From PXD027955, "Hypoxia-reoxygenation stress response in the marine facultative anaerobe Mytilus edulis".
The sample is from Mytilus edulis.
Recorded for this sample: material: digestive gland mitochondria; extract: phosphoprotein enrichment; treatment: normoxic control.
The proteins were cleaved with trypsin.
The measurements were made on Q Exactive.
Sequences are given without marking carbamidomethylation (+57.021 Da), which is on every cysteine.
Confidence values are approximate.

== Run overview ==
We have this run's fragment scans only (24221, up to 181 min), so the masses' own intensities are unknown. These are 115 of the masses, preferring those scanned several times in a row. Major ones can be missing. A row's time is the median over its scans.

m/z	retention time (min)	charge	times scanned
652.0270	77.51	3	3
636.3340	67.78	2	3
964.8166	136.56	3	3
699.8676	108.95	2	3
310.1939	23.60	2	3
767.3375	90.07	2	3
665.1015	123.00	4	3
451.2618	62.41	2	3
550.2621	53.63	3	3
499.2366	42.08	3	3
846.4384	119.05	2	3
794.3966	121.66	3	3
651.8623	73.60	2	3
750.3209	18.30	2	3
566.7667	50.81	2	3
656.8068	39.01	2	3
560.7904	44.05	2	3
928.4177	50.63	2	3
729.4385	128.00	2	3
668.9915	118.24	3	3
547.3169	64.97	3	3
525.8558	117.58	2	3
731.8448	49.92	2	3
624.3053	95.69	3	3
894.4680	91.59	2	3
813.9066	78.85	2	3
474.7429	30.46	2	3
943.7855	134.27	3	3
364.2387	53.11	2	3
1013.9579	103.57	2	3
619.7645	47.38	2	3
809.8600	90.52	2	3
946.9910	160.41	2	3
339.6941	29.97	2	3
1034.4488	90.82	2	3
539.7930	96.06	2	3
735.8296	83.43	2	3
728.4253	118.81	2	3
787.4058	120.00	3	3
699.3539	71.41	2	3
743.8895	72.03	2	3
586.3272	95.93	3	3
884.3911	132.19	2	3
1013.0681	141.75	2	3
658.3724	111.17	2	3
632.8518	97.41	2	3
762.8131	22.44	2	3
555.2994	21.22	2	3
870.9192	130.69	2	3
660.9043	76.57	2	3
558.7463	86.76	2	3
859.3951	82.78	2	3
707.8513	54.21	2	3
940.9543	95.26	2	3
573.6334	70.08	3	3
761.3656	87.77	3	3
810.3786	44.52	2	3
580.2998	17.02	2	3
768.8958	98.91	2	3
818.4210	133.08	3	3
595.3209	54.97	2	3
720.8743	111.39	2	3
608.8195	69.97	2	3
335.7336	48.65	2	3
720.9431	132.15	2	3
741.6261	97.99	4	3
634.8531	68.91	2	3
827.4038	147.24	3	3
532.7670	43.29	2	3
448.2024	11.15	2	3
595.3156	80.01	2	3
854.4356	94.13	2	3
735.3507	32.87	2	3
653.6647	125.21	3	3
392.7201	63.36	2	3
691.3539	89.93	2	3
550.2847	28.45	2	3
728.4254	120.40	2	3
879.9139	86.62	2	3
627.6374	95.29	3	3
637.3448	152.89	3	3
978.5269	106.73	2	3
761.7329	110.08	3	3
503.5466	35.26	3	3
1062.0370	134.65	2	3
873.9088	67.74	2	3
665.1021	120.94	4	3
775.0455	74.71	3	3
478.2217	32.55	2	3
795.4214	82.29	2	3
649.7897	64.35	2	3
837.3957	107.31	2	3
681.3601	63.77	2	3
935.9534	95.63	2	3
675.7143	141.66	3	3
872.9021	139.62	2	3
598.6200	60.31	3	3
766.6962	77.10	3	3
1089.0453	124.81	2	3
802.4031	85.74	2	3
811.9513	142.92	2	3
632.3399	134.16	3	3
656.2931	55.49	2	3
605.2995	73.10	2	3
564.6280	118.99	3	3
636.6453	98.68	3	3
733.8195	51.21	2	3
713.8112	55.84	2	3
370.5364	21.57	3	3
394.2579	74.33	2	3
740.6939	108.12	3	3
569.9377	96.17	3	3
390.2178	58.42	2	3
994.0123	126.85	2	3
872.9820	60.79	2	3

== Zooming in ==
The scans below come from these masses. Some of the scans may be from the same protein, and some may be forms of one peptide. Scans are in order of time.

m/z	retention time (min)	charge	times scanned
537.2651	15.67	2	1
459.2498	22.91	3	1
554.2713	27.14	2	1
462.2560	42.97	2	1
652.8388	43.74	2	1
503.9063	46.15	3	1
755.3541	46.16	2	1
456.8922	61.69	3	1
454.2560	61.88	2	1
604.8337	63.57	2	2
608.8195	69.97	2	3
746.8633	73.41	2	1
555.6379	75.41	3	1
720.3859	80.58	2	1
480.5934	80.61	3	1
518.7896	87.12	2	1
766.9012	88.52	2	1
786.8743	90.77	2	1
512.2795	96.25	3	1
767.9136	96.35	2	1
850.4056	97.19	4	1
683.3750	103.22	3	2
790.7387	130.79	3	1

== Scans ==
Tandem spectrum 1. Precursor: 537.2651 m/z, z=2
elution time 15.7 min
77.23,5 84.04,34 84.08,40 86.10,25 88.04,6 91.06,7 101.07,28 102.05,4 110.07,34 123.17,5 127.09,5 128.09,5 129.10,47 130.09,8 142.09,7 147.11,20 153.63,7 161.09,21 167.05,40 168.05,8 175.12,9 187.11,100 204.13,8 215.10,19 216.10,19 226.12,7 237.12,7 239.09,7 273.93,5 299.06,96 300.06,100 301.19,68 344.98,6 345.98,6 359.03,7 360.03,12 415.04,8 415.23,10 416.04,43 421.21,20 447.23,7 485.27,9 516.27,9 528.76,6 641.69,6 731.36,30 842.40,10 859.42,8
Suggested sequence: DVQSQTNPGK
Assignment confidence: 99%
Next best: nothing close
Ion assignments:
y1+ 147.11
y2+ 204.13
y3+ 301.19
y4+ 415.23
y5+ 516.27
y7+ 731.36
y8+ 859.42
b2+ 215.10
y1-H2O+ 129.10
y1-NH3+ 130.09
y8-NH3+ 842.40
y8-H2O++ 421.21
a1+ 88.04
a2+ 187.11
immonium Q-NH3 84.04
immonium K-NH3 84.08
immonium Q 101.07

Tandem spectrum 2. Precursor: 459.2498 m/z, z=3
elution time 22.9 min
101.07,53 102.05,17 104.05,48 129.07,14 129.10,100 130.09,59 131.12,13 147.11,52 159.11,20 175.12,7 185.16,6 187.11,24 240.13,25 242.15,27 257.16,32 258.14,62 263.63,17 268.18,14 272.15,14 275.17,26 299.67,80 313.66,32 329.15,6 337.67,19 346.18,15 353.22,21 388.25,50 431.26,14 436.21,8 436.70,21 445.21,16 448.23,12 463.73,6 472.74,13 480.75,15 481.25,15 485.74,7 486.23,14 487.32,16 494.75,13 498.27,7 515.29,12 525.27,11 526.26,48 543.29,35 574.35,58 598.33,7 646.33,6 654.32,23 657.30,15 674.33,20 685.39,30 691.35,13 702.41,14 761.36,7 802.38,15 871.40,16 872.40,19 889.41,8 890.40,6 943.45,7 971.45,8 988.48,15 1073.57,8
Suggested sequence: KREEMQSVLQK
Assignment confidence: 99%
Next best: nothing close
Ion assignments:
y1+ 147.11
y2+ 275.17
y3+ 388.25
y4+ 487.32
y5+ 574.35
y6+ 702.41
b4+ 543.29
b4++ 272.15
b5+ 674.33
b5++ 337.67
b6+ 802.38
b7+ 889.41
b7++ 445.21
b8+ 988.48
b8++ 494.75
y1-H2O+ 129.10
y1-NH3+ 130.09
y2-H2O+ 257.16
y2-NH3+ 258.14
y6-NH3+ 685.39
b2-NH3+ 268.18
b4-H2O+ 525.27
b4-NH3+ 526.26
b4-NH3++ 263.63
b5-NH3+ 657.30
b5-NH3++ 329.15
b7-H2O+ 871.40
b7-NH3+ 872.40
b7-H2O++ 436.21
b8-NH3+ 971.45
b8-H2O++ 485.74
b8-NH3++ 486.23
a4+ 515.29
int SV-CO 159.11
int SV 187.11
int LQ 242.15
immonium Q 101.07
immonium E 102.05
immonium M 104.05

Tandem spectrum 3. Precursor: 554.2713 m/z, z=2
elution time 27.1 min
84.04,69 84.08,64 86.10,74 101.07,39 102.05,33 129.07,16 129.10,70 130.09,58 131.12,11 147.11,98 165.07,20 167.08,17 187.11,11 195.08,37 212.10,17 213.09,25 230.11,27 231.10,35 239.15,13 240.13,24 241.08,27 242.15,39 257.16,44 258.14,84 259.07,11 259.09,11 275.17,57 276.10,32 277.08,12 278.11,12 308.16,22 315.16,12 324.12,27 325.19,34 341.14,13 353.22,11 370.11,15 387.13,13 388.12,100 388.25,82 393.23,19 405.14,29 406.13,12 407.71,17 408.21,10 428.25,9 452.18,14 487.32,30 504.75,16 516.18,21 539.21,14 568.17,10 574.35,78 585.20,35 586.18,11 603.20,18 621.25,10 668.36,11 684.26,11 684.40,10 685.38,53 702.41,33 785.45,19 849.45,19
Relative to scan 2, the neutral mass is about 268.20 Da lighter. Recurring here: that scan's y1+, y2+, y3+, y4+, y5+ and y6+. Moved by the same mass: that scan's b5+ to 406.13 (b3+ here).
Suggested sequence: EEM(+15.99)QSVLQK
Assignment confidence: 99%
Next best: nothing close
Ion assignments:
y1+ 147.11
y2+ 275.17
y3+ 388.25
y4+ 487.32
y5+ 574.35
y6+ 702.41
y7+ 849.45
b2+ 259.09
b3+ 406.13
y1-H2O+ 129.10
y1-NH3+ 130.09
y2-H2O+ 257.16
y2-NH3+ 258.14
y6-H2O+ 684.40
y6-NH3+ 685.38
y7-CH4SO+ 785.45
b2-H2O+ 241.08
b3-H2O+ 388.12
b4-H2O+ 516.18
b5-H2O+ 603.20
a1+ 102.05
a2+ 231.10
int SV 187.11
int LQ 242.15
int EM(+15.99)-H2O 259.07
int M(+15.99)Q 276.10
int EM(+15.99) 277.08
int QSV 315.16
int EM(+15.99)Q-H2O 387.13
int EM(+15.99)Q 405.14
int QSVL 428.25
immonium E-H2O 84.04
immonium K-NH3 84.08
immonium L/I 86.10
immonium Q 101.07

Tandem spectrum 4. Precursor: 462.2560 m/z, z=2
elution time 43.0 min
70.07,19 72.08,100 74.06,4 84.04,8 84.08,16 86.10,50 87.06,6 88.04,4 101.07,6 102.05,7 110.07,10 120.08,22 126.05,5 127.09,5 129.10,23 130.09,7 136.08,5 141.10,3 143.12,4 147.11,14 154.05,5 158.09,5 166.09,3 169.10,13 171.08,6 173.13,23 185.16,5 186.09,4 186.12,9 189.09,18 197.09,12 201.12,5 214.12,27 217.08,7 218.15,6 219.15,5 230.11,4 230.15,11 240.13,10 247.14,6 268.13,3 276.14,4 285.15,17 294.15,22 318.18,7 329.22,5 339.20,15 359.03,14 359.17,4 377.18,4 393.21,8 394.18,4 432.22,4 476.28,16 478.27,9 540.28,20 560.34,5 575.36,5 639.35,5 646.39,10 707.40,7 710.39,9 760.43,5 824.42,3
Suggested sequence: VNAVFVM(+15.99)K
Assignment confidence: 99%
Next best: nothing close
Ion assignments:
y1+ 147.11
y2+ 294.15
y3+ 393.21
y4+ 540.28
y5+ 639.35
y6+ 710.39
b2+ 214.12
b3+ 285.15
y1-H2O+ 129.10
y1-NH3+ 130.09
y2-CH4SO+ 230.15
y2-H2O+ 276.14
y3-CH4SO+ 329.22
y4-CH4SO+ 476.28
y5-CH4SO+ 575.36
y6-CH4SO+ 646.39
y7-CH4SO+ 760.43
b2-NH3+ 197.09
b3-NH3+ 268.13
a2+ 186.12
int AVF 318.18
int FVM(+15.99) 394.18
int NAVF 432.22
immonium V 72.08
immonium K-NH3 84.08
immonium N 87.06
immonium F 120.08

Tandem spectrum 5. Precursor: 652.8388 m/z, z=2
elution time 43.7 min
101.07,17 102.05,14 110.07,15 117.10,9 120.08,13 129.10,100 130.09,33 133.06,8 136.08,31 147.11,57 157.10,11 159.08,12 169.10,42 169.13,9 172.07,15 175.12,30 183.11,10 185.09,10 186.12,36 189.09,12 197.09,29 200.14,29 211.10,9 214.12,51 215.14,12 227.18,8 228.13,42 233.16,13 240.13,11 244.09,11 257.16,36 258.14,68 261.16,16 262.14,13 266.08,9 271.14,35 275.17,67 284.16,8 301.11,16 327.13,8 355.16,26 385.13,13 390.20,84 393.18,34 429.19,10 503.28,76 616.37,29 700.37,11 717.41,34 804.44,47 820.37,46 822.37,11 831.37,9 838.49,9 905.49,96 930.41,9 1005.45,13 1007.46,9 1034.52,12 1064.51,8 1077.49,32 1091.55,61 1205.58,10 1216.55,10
Suggested sequence: VNGETSTIIDQK
Assignment confidence: 99%
Next best: nothing close
Ion assignments:
y1+ 147.11
y2+ 275.17
y3+ 390.20
y4+ 503.28
y5+ 616.37
y6+ 717.41
y7+ 804.44
y8+ 905.49
y9+ 1034.52
y10+ 1091.55
y11+ 1205.58
b2+ 214.12
b3+ 271.14
y1-H2O+ 129.10
y1-NH3+ 130.09
y2-H2O+ 257.16
y2-NH3+ 258.14
b2-NH3+ 197.09
a2+ 186.12
int NG 172.07
int TS 189.09
int TI 215.14
int DQ 244.09
int NGE 301.11
immonium Q 101.07
immonium E 102.05

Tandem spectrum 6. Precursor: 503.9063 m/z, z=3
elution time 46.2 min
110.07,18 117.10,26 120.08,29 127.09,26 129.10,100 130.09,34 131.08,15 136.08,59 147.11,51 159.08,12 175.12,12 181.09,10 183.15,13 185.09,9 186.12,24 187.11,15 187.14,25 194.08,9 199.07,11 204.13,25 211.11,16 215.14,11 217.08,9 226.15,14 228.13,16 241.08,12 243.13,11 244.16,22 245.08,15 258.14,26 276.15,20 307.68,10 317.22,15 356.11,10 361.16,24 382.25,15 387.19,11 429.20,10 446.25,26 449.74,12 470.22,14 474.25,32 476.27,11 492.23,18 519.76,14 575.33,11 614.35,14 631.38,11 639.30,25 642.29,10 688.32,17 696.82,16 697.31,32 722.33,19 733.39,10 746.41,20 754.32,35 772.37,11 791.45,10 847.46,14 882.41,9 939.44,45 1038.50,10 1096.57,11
Suggested sequence: VQEDVGKDFSEEK
Assignment confidence: 99%
Next best: nothing close
Ion assignments:
y1+ 147.11
y2+ 276.15
y4+ 492.23
y5+ 639.30
y6+ 754.32
y7+ 882.41
y8+ 939.44
y8++ 470.22
y9+ 1038.50
y9++ 519.76
b2+ 228.13
y1-H2O+ 129.10
y1-NH3+ 130.09
y2-H2O+ 258.14
y3-H2O+ 387.19
y12-H2O++ 696.82
y12-NH3++ 697.31
b2-NH3+ 211.11
immonium F 120.08

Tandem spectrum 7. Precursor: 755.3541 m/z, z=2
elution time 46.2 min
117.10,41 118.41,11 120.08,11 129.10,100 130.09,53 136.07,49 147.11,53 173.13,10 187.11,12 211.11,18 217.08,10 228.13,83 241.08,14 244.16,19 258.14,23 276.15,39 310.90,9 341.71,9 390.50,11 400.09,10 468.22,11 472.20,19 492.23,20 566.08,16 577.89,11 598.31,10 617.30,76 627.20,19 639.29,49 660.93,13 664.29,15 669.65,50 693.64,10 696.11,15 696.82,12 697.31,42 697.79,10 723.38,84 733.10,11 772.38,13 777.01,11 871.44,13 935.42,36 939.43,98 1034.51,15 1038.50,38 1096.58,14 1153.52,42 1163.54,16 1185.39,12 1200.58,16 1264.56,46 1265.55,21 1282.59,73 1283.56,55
Same neutral mass as scan 6, in a different charge state and at about the same time. Shared peaks include that scan's b2+, y1+, y2+, y4+, y5+, y8+ and y9+.
Suggested sequence: VQEDVGKDFSEEK
Assignment confidence: 99%
Next best: nothing close
Ion assignments:
y1+ 147.11
y2+ 276.15
y4+ 492.23
y5+ 639.29
y8+ 939.43
y9+ 1038.50
y10+ 1153.52
b2+ 228.13
b4+ 472.20
y1-H2O+ 129.10
y1-NH3+ 130.09
y2-H2O+ 258.14
y11-H2O+ 1264.56
y11-NH3+ 1265.55
y12-NH3++ 697.31
b2-NH3+ 211.11
int SE 217.08
immonium F 120.08

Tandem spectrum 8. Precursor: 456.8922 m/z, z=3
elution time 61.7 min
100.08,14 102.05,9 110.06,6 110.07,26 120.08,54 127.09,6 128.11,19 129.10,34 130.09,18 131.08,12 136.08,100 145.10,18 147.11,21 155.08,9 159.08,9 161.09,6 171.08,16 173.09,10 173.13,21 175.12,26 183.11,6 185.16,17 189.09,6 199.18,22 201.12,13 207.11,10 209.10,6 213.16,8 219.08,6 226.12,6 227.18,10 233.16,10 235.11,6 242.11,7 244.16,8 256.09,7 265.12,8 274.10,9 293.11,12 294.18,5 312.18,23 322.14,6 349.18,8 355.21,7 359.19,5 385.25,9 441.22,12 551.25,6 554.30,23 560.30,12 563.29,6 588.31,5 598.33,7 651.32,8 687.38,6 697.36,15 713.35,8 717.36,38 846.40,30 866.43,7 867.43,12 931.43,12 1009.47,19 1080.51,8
Suggested sequence: unidentified

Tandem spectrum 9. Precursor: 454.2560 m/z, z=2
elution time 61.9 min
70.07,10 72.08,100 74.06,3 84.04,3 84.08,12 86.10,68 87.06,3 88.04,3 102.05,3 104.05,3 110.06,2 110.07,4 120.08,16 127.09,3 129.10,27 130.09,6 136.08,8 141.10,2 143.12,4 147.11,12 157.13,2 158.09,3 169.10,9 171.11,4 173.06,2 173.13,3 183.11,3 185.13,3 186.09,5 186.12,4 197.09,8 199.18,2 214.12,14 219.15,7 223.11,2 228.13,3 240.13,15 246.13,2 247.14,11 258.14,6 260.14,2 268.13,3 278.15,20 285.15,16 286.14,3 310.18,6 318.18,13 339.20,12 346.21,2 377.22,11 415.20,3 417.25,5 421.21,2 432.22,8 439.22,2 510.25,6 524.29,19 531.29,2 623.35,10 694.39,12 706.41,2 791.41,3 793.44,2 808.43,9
Relative to scan 4, this peptide measures about 16.00 Da lighter. Recurring here: scan 4's b2+, b3+ and y1+. Moved by the same mass: scan 4's y2+ to 278.15, y3+ to 377.22, y4+ to 524.29, y6+ to 694.39.
Suggested sequence: VNAVFVMK
Assignment confidence: 99%
Next best: nothing close
Ion assignments:
y1+ 147.11
y2+ 278.15
y3+ 377.22
y4+ 524.29
y6+ 694.39
y7+ 808.43
b2+ 214.12
b3+ 285.15
b5+ 531.29
y1-H2O+ 129.10
y1-NH3+ 130.09
y2-H2O+ 260.14
y7-NH3+ 791.41
b2-NH3+ 197.09
b3-NH3+ 268.13
a2+ 186.12
int AV-CO 143.12
int NA-CO 158.09
int AV 171.11
int NA 186.09
int VF-CO 219.15
int VF 247.14
int AVF 318.18
int VFV 346.21
int AVFV 417.25
int NAVF 432.22
immonium V 72.08
immonium K-NH3 84.08
immonium N 87.06
immonium M 104.05
immonium F 120.08

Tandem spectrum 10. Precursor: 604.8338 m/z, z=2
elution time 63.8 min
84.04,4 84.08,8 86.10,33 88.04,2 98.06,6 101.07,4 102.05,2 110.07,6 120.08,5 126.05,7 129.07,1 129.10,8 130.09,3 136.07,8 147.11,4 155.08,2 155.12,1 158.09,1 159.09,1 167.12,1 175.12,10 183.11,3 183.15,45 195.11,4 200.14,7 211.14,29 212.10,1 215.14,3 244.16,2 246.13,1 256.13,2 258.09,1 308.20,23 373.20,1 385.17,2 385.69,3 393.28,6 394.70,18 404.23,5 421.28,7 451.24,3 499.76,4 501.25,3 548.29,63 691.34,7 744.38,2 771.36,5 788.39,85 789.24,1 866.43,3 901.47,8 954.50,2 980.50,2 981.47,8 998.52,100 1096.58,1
Suggested sequence: LPPLPGTETQR
Assignment confidence: 99%
Next best: nothing close
Ion assignments:
y1+ 175.12
y3+ 404.23
y6+ 691.34
y7+ 788.39
y7++ 394.70
y8+ 901.47
y8++ 451.24
y9+ 998.52
y9++ 499.76
y10++ 548.29
b2+ 211.14
b3+ 308.20
b4+ 421.28
y1-NH3+ 158.09
y7-NH3+ 771.36
y7-H2O++ 385.69
y9-H2O+ 980.50
a2+ 183.15
a4+ 393.28
int PG 155.08
int PP-CO 167.12
int PP 195.11
int PGT 256.13
int PGTE 385.17
immonium E-H2O 84.04
immonium L/I 86.10
immonium Q 101.07
immonium E 102.05

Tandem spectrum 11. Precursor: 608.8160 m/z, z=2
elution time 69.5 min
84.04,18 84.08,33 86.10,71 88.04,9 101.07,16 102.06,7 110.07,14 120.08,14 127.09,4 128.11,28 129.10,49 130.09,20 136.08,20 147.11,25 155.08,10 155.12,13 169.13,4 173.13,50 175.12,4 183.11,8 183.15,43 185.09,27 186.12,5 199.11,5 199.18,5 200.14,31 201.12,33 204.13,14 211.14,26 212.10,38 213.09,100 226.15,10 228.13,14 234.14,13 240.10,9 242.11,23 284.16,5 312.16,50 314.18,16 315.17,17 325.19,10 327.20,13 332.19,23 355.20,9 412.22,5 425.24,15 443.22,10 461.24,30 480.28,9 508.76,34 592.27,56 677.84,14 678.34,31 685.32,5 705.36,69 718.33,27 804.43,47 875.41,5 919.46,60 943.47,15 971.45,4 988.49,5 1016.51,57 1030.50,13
Suggested sequence: VTPDVLMEQGK
Assignment confidence: 99%
Next best: nothing close
Ion assignments:
y1+ 147.11
y2+ 204.13
y3+ 332.19
y4+ 461.24
y5+ 592.27
y6+ 705.36
y7+ 804.43
y8+ 919.46
y9+ 1016.51
y9++ 508.76
b2+ 201.12
y1-H2O+ 129.10
y1-NH3+ 130.09
y2-H2O+ 186.12
y3-NH3+ 315.17
y4-H2O+ 443.22
b2-H2O+ 183.11
a2+ 173.13
int PD-CO 185.09
int TP 199.11
int PD 213.09
int PDV 312.16
int PDVL 425.24
int PDVLME 685.32
immonium E-H2O 84.04
immonium K-NH3 84.08
immonium L/I 86.10
immonium D 88.04
immonium Q 101.07
immonium E 102.06

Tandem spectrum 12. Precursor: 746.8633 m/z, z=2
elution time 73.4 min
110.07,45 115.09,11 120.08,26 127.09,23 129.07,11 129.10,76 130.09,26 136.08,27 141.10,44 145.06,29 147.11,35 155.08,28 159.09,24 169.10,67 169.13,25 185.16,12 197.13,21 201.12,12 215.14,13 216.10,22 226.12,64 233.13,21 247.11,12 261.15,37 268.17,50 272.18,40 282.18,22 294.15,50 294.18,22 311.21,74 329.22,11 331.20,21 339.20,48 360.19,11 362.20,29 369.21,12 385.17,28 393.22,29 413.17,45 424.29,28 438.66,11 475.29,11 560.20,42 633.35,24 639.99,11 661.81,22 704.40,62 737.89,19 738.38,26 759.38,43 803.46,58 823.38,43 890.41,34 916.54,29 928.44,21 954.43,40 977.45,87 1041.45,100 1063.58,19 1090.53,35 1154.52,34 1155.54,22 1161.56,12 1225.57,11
Suggested sequence: LGPALSMGNCVVM(+15.99)K
Assignment confidence: 90%
Next best: nothing close
Ion assignments:
y1+ 147.11
y2+ 294.15
y3+ 393.22
y7+ 823.38
y8+ 954.43
y9+ 1041.45
y10+ 1154.52
y11+ 1225.57
y12++ 661.81
b3+ 268.17
b4+ 339.20
y1-H2O+ 129.10
y1-NH3+ 130.09
y3-CH4SO+ 329.22
y7-CH4SO+ 759.38
y8-CH4SO+ 890.41
y9-CH4SO+ 977.45
a4+ 311.21
int GPA 226.12
int PAL 282.18
int PALS 369.21
Probable second peptide in the scan: QSDVM(+15.99)IVAGTLTNK (2+), giving b2+ 216.10, y2+ 261.15, y3+ 362.20, y4+ 475.29, y6+ 633.35, y7+ 704.40, y8+ 803.46, y9+ 916.54, y10+ 1063.58

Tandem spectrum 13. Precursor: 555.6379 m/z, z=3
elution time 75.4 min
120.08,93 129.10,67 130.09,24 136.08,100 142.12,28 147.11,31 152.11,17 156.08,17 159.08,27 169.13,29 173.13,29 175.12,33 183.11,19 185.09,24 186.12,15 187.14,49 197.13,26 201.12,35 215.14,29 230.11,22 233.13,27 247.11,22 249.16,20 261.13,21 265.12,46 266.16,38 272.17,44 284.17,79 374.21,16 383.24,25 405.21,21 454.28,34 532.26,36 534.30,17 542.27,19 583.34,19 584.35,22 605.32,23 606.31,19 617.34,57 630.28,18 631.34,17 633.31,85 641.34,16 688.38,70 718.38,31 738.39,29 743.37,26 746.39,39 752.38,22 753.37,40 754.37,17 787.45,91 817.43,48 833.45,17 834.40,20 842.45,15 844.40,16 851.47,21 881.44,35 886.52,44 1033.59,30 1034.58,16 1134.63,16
Suggested sequence: LTTGASTFVVAYAVHK
Assignment confidence: 99%
Next best: nothing close
Ion assignments:
y1+ 147.11
y2+ 284.17
y3+ 383.24
y4+ 454.28
y5+ 617.34
y6+ 688.38
y7+ 787.45
y8+ 886.52
y9+ 1033.59
y10+ 1134.63
b2+ 215.14
y1-H2O+ 129.10
y1-NH3+ 130.09
y2-H2O+ 266.16
b2-H2O+ 197.13
a2+ 187.14
int TGA 230.11
immonium F 120.08
immonium Y 136.08

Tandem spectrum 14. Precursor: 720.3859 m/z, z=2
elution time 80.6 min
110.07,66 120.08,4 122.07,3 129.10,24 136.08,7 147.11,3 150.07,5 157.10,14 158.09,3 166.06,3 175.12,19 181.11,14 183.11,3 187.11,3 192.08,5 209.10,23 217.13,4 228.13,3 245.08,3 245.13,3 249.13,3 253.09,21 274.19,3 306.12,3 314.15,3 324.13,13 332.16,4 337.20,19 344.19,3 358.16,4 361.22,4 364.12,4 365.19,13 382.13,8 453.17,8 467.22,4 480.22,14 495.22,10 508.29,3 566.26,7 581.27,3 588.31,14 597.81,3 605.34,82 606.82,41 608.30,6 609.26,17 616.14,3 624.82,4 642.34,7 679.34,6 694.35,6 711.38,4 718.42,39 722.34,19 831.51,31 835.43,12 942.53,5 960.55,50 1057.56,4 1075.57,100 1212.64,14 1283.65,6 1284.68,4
Suggested sequence: GVAHDEIIPFSVR
Assignment confidence: 99%
Next best: nothing close
Ion assignments:
y1+ 175.12
y2+ 274.19
y3+ 361.22
y4+ 508.29
y5+ 605.34
y6+ 718.42
y7+ 831.51
y8+ 960.55
y9+ 1075.57
y10+ 1212.64
y10++ 606.82
y11++ 642.34
b2+ 157.10
b3+ 228.13
b4+ 365.19
b5+ 480.22
b6+ 609.26
b7+ 722.34
b8+ 835.43
y1-NH3+ 158.09
y3-NH3+ 344.19
y5-NH3+ 588.31
y8-H2O+ 942.53
y9-H2O+ 1057.56
y10-H2O++ 597.81
a2+ 129.10
a4+ 337.20
a6+ 581.27
a7+ 694.35
prec-H2O++ 711.38
int AH-CO 181.11
int SV 187.11
int AH 209.10
int PF-CO 217.13
int DE 245.08
int PF 245.13
int HD 253.09
int PFS-H2O 314.15
int AHD 324.13
int PFS 332.16
int DEI 358.16
int HDE-H2O 364.12
int HDE 382.13
int AHDE 453.17
int HDEI 495.22
immonium H 110.07
immonium F 120.08

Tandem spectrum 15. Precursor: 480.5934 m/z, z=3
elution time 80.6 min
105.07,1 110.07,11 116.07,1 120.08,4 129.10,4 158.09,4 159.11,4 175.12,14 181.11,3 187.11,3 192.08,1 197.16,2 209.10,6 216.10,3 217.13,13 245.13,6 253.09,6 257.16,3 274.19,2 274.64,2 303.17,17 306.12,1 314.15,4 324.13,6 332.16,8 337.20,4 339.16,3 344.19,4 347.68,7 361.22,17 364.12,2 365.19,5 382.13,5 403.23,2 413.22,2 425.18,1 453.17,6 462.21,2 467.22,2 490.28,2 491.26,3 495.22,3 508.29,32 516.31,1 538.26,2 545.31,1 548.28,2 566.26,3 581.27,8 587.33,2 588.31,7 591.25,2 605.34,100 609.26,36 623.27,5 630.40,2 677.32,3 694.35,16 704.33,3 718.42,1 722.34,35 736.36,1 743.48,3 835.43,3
Same neutral mass as scan 14, in a different charge state and at about the same time. Shared peaks include that scan's b7+, b8+, y1+, y2+, y3+, y4+, y5+ and y6+.
Suggested sequence: GVAHDEIIPFSVR
Assignment confidence: 99%
Next best: nothing close
Ion assignments:
y1+ 175.12
y2+ 274.19
y3+ 361.22
y4+ 508.29
y5+ 605.34
y5++ 303.17
y6+ 718.42
b4+ 365.19
b6+ 609.26
b7+ 722.34
b8+ 835.43
y1-NH3+ 158.09
y2-NH3+ 257.16
y3-NH3+ 344.19
y4-H2O+ 490.28
y4-NH3+ 491.26
y5-H2O+ 587.33
y5-NH3+ 588.31
b5-H2O+ 462.21
b6-H2O+ 591.25
b7-H2O+ 704.33
a2+ 129.10
a4+ 337.20
a6+ 581.27
a7+ 694.35
int SV-CO 159.11
int AH-CO 181.11
int SV 187.11
int AH 209.10
int PF-CO 217.13
int PF 245.13
int HD 253.09
int PFS-H2O 314.15
int AHD 324.13
int PFS 332.16
int HDE-H2O 364.12
int HDE 382.13
int AHDE 453.17
int HDEI 495.22
immonium H 110.07
immonium F 120.08

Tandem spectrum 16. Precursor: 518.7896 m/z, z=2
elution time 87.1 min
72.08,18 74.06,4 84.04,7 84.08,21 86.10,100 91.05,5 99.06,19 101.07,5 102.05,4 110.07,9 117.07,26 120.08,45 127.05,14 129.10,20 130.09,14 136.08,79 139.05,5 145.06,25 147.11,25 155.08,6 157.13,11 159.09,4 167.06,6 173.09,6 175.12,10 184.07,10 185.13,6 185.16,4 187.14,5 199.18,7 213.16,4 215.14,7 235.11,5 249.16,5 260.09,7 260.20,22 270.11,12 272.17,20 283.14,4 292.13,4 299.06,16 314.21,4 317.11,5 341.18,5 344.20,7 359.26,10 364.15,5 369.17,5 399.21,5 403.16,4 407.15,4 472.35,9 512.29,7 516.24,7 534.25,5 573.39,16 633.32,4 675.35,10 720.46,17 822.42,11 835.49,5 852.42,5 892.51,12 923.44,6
Suggested sequence: GSGDFTLVLK
Assignment confidence: 99%
Next best: nothing close
Ion assignments:
y1+ 147.11
y2+ 260.20
y3+ 359.26
y4+ 472.35
y5+ 573.39
y6+ 720.46
y7+ 835.49
y8+ 892.51
b2+ 145.06
b4+ 317.11
y1-H2O+ 129.10
y1-NH3+ 130.09
b2-H2O+ 127.05
b3-H2O+ 184.07
a2+ 117.07
int LV-CO 185.16
int TL-CO 187.14
int LV 213.16
int TL 215.14
int SGD 260.09
int TLV 314.21
int DFT 364.15
int SGDF 407.15
immonium V 72.08
immonium T 74.06
immonium K-NH3 84.08
immonium L/I 86.10
immonium F 120.08

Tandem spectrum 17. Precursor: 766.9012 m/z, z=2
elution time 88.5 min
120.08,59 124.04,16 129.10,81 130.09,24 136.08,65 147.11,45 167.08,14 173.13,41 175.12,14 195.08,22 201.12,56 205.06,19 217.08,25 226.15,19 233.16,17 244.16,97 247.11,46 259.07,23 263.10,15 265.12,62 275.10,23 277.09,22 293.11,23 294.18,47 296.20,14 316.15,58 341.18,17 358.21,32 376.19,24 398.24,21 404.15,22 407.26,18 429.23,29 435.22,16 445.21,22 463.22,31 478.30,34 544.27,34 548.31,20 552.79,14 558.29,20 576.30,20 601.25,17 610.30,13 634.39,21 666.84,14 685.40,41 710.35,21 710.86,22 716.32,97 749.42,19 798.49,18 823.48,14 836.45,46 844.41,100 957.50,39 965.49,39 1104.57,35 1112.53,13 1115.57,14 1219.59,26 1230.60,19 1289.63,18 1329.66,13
Suggested sequence: ISLDFIKGDADNPK
Assignment confidence: 99%
Next best: nothing close
Ion assignments:
y1+ 147.11
y2+ 244.16
y3+ 358.21
y5+ 544.27
y7+ 716.32
y8+ 844.41
y9+ 957.50
y10+ 1104.57
y10++ 552.79
y11+ 1219.59
y11++ 610.30
y12++ 666.84
y13++ 710.35
b2+ 201.12
b4+ 429.23
b5+ 576.30
b12+ 1289.63
y1-H2O+ 129.10
y1-NH3+ 130.09
y2-H2O+ 226.15
y3-NH3+ 341.18
b3-H2O+ 296.20
b5-H2O+ 558.29
a2+ 173.13
a5+ 548.31
int DF 263.10
int SLD 316.15
int LDF 376.19
int SLDF 463.22
immonium F 120.08
y13++ isotope 710.86
Probable second peptide in the scan: EYEM(+15.99)ESDGVALFK (2+), giving b2+ 293.11, y2+ 294.18, y3+ 407.26, y4+ 478.30, y6+ 634.39, y7+ 749.42, y8+ 836.45, y9+ 965.49, y10+ 1112.53

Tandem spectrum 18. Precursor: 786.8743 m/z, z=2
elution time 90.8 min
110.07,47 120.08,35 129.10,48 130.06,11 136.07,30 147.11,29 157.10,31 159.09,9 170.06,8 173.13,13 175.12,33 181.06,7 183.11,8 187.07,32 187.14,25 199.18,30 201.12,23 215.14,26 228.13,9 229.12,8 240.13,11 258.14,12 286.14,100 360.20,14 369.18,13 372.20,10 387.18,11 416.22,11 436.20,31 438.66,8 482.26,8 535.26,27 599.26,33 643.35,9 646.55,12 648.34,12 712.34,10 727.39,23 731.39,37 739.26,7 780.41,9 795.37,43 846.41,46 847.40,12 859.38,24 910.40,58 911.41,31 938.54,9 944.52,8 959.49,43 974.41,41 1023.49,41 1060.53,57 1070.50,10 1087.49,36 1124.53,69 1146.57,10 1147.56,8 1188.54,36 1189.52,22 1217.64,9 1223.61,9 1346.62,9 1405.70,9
Suggested sequence: VGEVTLDM(+15.99)IYGGM(+15.99)R
Assignment confidence: 99%
Next best: nothing close
Ion assignments:
y1+ 175.12
y4+ 436.20
y5+ 599.26
y6+ 712.34
y7+ 859.38
y8+ 974.41
y9+ 1087.49
y10+ 1188.54
b2+ 157.10
b3+ 286.14
y4-CH4SO+ 372.20
y5-CH4SO+ 535.26
y6-CH4SO+ 648.34
y9-CH4SO+ 1023.49
y11-CH4SO+ 1223.61
a2+ 129.10
a3+ 258.14
int GEVT 387.18
immonium Y 136.07

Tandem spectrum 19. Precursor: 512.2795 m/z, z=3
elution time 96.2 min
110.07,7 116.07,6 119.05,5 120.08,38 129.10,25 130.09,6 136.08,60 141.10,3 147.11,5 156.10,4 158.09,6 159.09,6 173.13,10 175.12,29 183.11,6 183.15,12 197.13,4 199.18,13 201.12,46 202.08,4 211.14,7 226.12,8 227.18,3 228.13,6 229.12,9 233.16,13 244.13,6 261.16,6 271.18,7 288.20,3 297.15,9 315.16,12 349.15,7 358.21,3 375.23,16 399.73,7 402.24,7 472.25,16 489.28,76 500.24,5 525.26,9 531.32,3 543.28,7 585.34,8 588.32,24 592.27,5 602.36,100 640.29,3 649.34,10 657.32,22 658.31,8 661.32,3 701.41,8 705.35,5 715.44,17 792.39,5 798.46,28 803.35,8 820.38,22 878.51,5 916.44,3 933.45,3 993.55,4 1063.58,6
Suggested sequence: DLDKANYLINSLR
Assignment confidence: 99%
Next best: nothing close
Ion assignments:
y1+ 175.12
y2+ 288.20
y3+ 375.23
y4+ 489.28
y5+ 602.36
y6+ 715.44
y7+ 878.51
y9+ 1063.58
b2+ 229.12
b5+ 543.28
b6+ 657.32
b7+ 820.38
y1-NH3+ 158.09
y2-NH3+ 271.18
y3-NH3+ 358.21
y5-NH3+ 585.34
b5-H2O+ 525.26
b6-NH3+ 640.29
b7-NH3+ 803.35
b8-NH3+ 916.44
a2+ 201.12
a7+ 792.39
int LI-CO 199.18
int NS 202.08
int LI 227.18
int IN 228.13
int DK 244.13
int DKA 315.16
int ANY 349.15
immonium Y 136.08

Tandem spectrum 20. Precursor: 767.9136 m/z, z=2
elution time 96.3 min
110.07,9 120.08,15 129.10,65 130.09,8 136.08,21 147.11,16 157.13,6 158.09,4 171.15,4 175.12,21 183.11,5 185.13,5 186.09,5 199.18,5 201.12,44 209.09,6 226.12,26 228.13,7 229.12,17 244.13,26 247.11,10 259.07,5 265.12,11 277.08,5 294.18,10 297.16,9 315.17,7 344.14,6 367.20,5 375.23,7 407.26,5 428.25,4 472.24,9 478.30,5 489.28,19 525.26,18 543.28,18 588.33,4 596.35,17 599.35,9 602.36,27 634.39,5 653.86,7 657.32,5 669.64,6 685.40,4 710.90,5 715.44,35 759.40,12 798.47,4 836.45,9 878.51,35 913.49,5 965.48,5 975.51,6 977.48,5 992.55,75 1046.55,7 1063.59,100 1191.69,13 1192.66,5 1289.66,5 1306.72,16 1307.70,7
Same neutral mass as scan 19, at another charge and at about the same time. Recurring here: that scan's b6+, y1+, y3+, y4+, y5+, y6+, y7+ and y9+.
Suggested sequence: DLDKANYLINSLR
Assignment confidence: 99%
Next best: nothing close
Ion assignments:
y1+ 175.12
y3+ 375.23
y4+ 489.28
y5+ 602.36
y6+ 715.44
y7+ 878.51
y8+ 992.55
y9+ 1063.59
y10+ 1191.69
y10++ 596.35
y11+ 1306.72
y11++ 653.86
b2+ 229.12
b3+ 344.14
b4+ 472.24
b5+ 543.28
b6+ 657.32
b9+ 1046.55
y1-NH3+ 158.09
y11-NH3+ 1289.66
b5-H2O+ 525.26
a2+ 201.12
prec-NH3++ 759.40
int AN 186.09
int IN 228.13
int DK 244.13
int DKA 315.17
int LDKA 428.25
immonium Y 136.08

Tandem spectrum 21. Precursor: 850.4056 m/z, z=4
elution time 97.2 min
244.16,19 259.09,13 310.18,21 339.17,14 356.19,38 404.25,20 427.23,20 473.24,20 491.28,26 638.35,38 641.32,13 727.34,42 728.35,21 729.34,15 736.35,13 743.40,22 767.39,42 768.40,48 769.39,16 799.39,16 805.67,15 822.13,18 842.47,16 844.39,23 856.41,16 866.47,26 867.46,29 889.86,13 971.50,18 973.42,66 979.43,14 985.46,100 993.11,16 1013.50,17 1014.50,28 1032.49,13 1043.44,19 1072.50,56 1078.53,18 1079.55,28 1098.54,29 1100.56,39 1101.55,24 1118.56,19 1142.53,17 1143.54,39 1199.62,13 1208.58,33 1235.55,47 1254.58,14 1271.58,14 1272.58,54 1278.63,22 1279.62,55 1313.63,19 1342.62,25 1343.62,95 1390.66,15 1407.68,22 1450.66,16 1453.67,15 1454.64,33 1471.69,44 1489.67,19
Suggested sequence: LPPLPGTETQRDFDDEEEEVEEVDQQKPK selected as M+1
Assignment confidence: 90%
Next best: nothing close
Ion assignments:
y2+ 244.16
y6+ 743.40
y7+ 842.47
y8+ 971.50
y9+ 1100.56
y10+ 1199.62
y12++ 729.34
y16++ 973.42
y25+++ 993.11

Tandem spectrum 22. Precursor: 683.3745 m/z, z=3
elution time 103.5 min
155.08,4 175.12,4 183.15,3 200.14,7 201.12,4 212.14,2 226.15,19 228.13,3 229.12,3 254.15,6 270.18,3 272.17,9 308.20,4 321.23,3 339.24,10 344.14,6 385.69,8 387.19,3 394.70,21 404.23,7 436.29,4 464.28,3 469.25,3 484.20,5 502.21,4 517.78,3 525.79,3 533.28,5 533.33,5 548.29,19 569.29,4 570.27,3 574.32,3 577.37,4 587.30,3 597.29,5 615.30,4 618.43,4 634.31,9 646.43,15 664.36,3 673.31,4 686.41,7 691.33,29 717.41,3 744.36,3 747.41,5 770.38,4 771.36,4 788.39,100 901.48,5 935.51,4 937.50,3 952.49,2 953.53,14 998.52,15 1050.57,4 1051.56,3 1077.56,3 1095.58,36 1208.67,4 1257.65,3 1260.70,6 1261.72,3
Against scan 10, this peptide measures about 839.45 Da heavier. The peaks in common include scan 10's y1+, y3+, y6+, y7+, y7++, y8+, y9+ and y10++. Moved by the same mass: that scan's b2+ to 1050.57 (b10+ here), b4+ to 1260.70 (b12+ here).
Suggested sequence: GTIDDIPKLPPLPGTETQR
Assignment confidence: 99%
Next best: nothing close
Ion assignments:
y1+ 175.12
y3+ 404.23
y5+ 634.31
y6+ 691.33
y7+ 788.39
y7++ 394.70
y8+ 901.48
y9+ 998.52
y10+ 1095.58
y10++ 548.29
y11+ 1208.67
y13++ 717.41
y18+++ 664.36
b4+ 387.19
b5+ 502.21
b6+ 615.30
b9+ 953.53
b10+ 1050.57
b10++ 525.79
b11++ 574.32
b12+ 1260.70
b18++ 937.50
y6-H2O+ 673.31
y7-H2O+ 770.38
y7-NH3+ 771.36
y7-H2O++ 385.69
y10-H2O+ 1077.56
b3-H2O+ 254.15
b5-H2O+ 484.20
b6-H2O+ 597.29
b9-H2O+ 935.51
a6+ 587.30
int PG 155.08
int ID-CO 201.12
int PK 226.15
int ID 229.12
int LPP 308.20
int IPK 339.24
int IDD 344.14
int PKLP 436.29
int PKLPPL 646.43

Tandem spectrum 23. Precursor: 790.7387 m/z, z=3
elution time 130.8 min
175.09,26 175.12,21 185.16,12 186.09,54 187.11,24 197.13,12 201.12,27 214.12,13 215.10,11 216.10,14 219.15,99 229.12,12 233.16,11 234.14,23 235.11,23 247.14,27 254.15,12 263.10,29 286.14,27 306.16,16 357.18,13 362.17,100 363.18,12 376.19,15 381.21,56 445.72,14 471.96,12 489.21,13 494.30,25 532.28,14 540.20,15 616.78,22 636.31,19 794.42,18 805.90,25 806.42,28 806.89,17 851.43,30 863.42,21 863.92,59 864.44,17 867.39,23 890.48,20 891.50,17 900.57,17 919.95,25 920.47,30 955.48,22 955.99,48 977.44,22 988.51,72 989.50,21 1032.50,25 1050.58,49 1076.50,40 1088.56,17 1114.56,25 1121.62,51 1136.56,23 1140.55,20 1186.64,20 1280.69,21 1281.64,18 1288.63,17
Suggested sequence: VFDVALN(+0.98)GEHTVVHELDIFSK
Assignment confidence: 98%
Next best: nothing close
Ion assignments:
y2+ 234.14
y3+ 381.21
y4+ 494.30
y7+ 851.43
y8+ 988.51
y10+ 1186.64
y14++ 805.90
y15++ 863.42
y16++ 919.95
y17++ 955.48
b2+ 247.14
b3+ 362.17
b5+ 532.28
a2+ 219.15
int DVA 286.14
int ALN(+0.98)G 357.18
int DIF 376.19
y17++ isotope 955.99

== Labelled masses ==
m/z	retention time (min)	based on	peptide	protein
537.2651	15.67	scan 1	DVQSQTNPGK	Protein FAM210B, mitochondrial (A0A8S3VPY5)
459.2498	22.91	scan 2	KREEMQSVLQK	Large ribosomal subunit protein eL36 (A0A8S3R313)
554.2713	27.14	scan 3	EEM(+15.99)QSVLQK	Large ribosomal subunit protein eL36 (A0A8S3R313)
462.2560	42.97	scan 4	VNAVFVM(+15.99)K	Malectin-B,Malectin-A,Malectin (A0A8S3Q367)
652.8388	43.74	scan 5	VNGETSTIIDQK	Malectin-B,Malectin-A,Malectin (A0A8S3Q367)
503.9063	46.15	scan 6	VQEDVGKDFSEEK	Citrate synthase (A0A8S3QET5)
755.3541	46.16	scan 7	VQEDVGKDFSEEK	Citrate synthase (A0A8S3QET5)
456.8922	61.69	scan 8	unknown	-
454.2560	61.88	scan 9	VNAVFVMK	Malectin-B,Malectin-A,Malectin (A0A8S3Q367)
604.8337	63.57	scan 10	LPPLPGTETQR	Malectin-B,Malectin-A,Malectin (A0A8S3Q367)
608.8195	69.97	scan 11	VTPDVLMEQGK	Citrate synthase (A0A8S3QET5)
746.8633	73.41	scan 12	LGPALSMGNCVVM(+15.99)K	aldehyde dehydrogenase (NAD(+)) (A0A8S3T4E0)
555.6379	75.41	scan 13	LTTGASTFVVAYAVHK	Protein FAM210B, mitochondrial (A0A8S3VPY5)
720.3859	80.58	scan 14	GVAHDEIIPFSVR	Malectin-B,Malectin-A,Malectin (A0A8S3Q367)
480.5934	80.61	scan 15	GVAHDEIIPFSVR	Malectin-B,Malectin-A,Malectin (A0A8S3Q367)
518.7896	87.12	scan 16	GSGDFTLVLK	Malectin-B,Malectin-A,Malectin (A0A8S3Q367)
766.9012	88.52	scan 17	ISLDFIKGDADNPK	Malectin-B,Malectin-A,Malectin (A0A8S3Q367)
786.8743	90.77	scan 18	VGEVTLDM(+15.99)IYGGM(+15.99)R	Citrate synthase (A0A8S3QET5)
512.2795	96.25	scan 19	DLDKANYLINSLR	aldehyde dehydrogenase (NAD(+)) (A0A8S3T4E0)
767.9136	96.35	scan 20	DLDKANYLINSLR	aldehyde dehydrogenase (NAD(+)) (A0A8S3T4E0)
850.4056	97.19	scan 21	LPPLPGTETQRDFDDEEEEVEEVDQQKPK selected as M+1	Malectin-B,Malectin-A,Malectin (A0A8S3Q367)
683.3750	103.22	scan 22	GTIDDIPKLPPLPGTETQR	Malectin-B,Malectin-A,Malectin (A0A8S3Q367)
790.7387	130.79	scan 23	VFDVALN(+0.98)GEHTVVHELDIFSK	Malectin-B,Malectin-A,Malectin (A0A8S3Q367)

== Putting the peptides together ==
- Scans 1 and 13: 2 peptides of Protein FAM210B, mitochondrial (MEDL_67521, A0A8S3VPY5). These scans cover residues 464-473 and 534-549 of its 583 residues.
- Scans 2 and 3: 2 peptides of Large ribosomal subunit protein eL36 (MEDL_18049, A0A8S3R313). These scans cover residues 133-143 of its 151 residues.
- Scans 4, 5, 9, 10, 14, 15, 16, 17, 21, 22 and 23: 9 peptides of Malectin-B,Malectin-A,Malectin (MEDL_4312, A0A8S3Q367). These scans cover residues 112-121, 134-154, 158-170 and 176-246 of its 288 residues.
- Scans 6, 7, 11 and 18: 3 peptides of Citrate synthase (MEDL_8294, A0A8S3QET5). These scans cover residues 62-75, 319-331 and 387-397 of its 469 residues.
- Scans 12, 19 and 20: 2 peptides of aldehyde dehydrogenase (NAD(+)) (MEDL_37064, A0A8S3T4E0). These scans cover residues 199-212 and 455-467 of its 520 residues.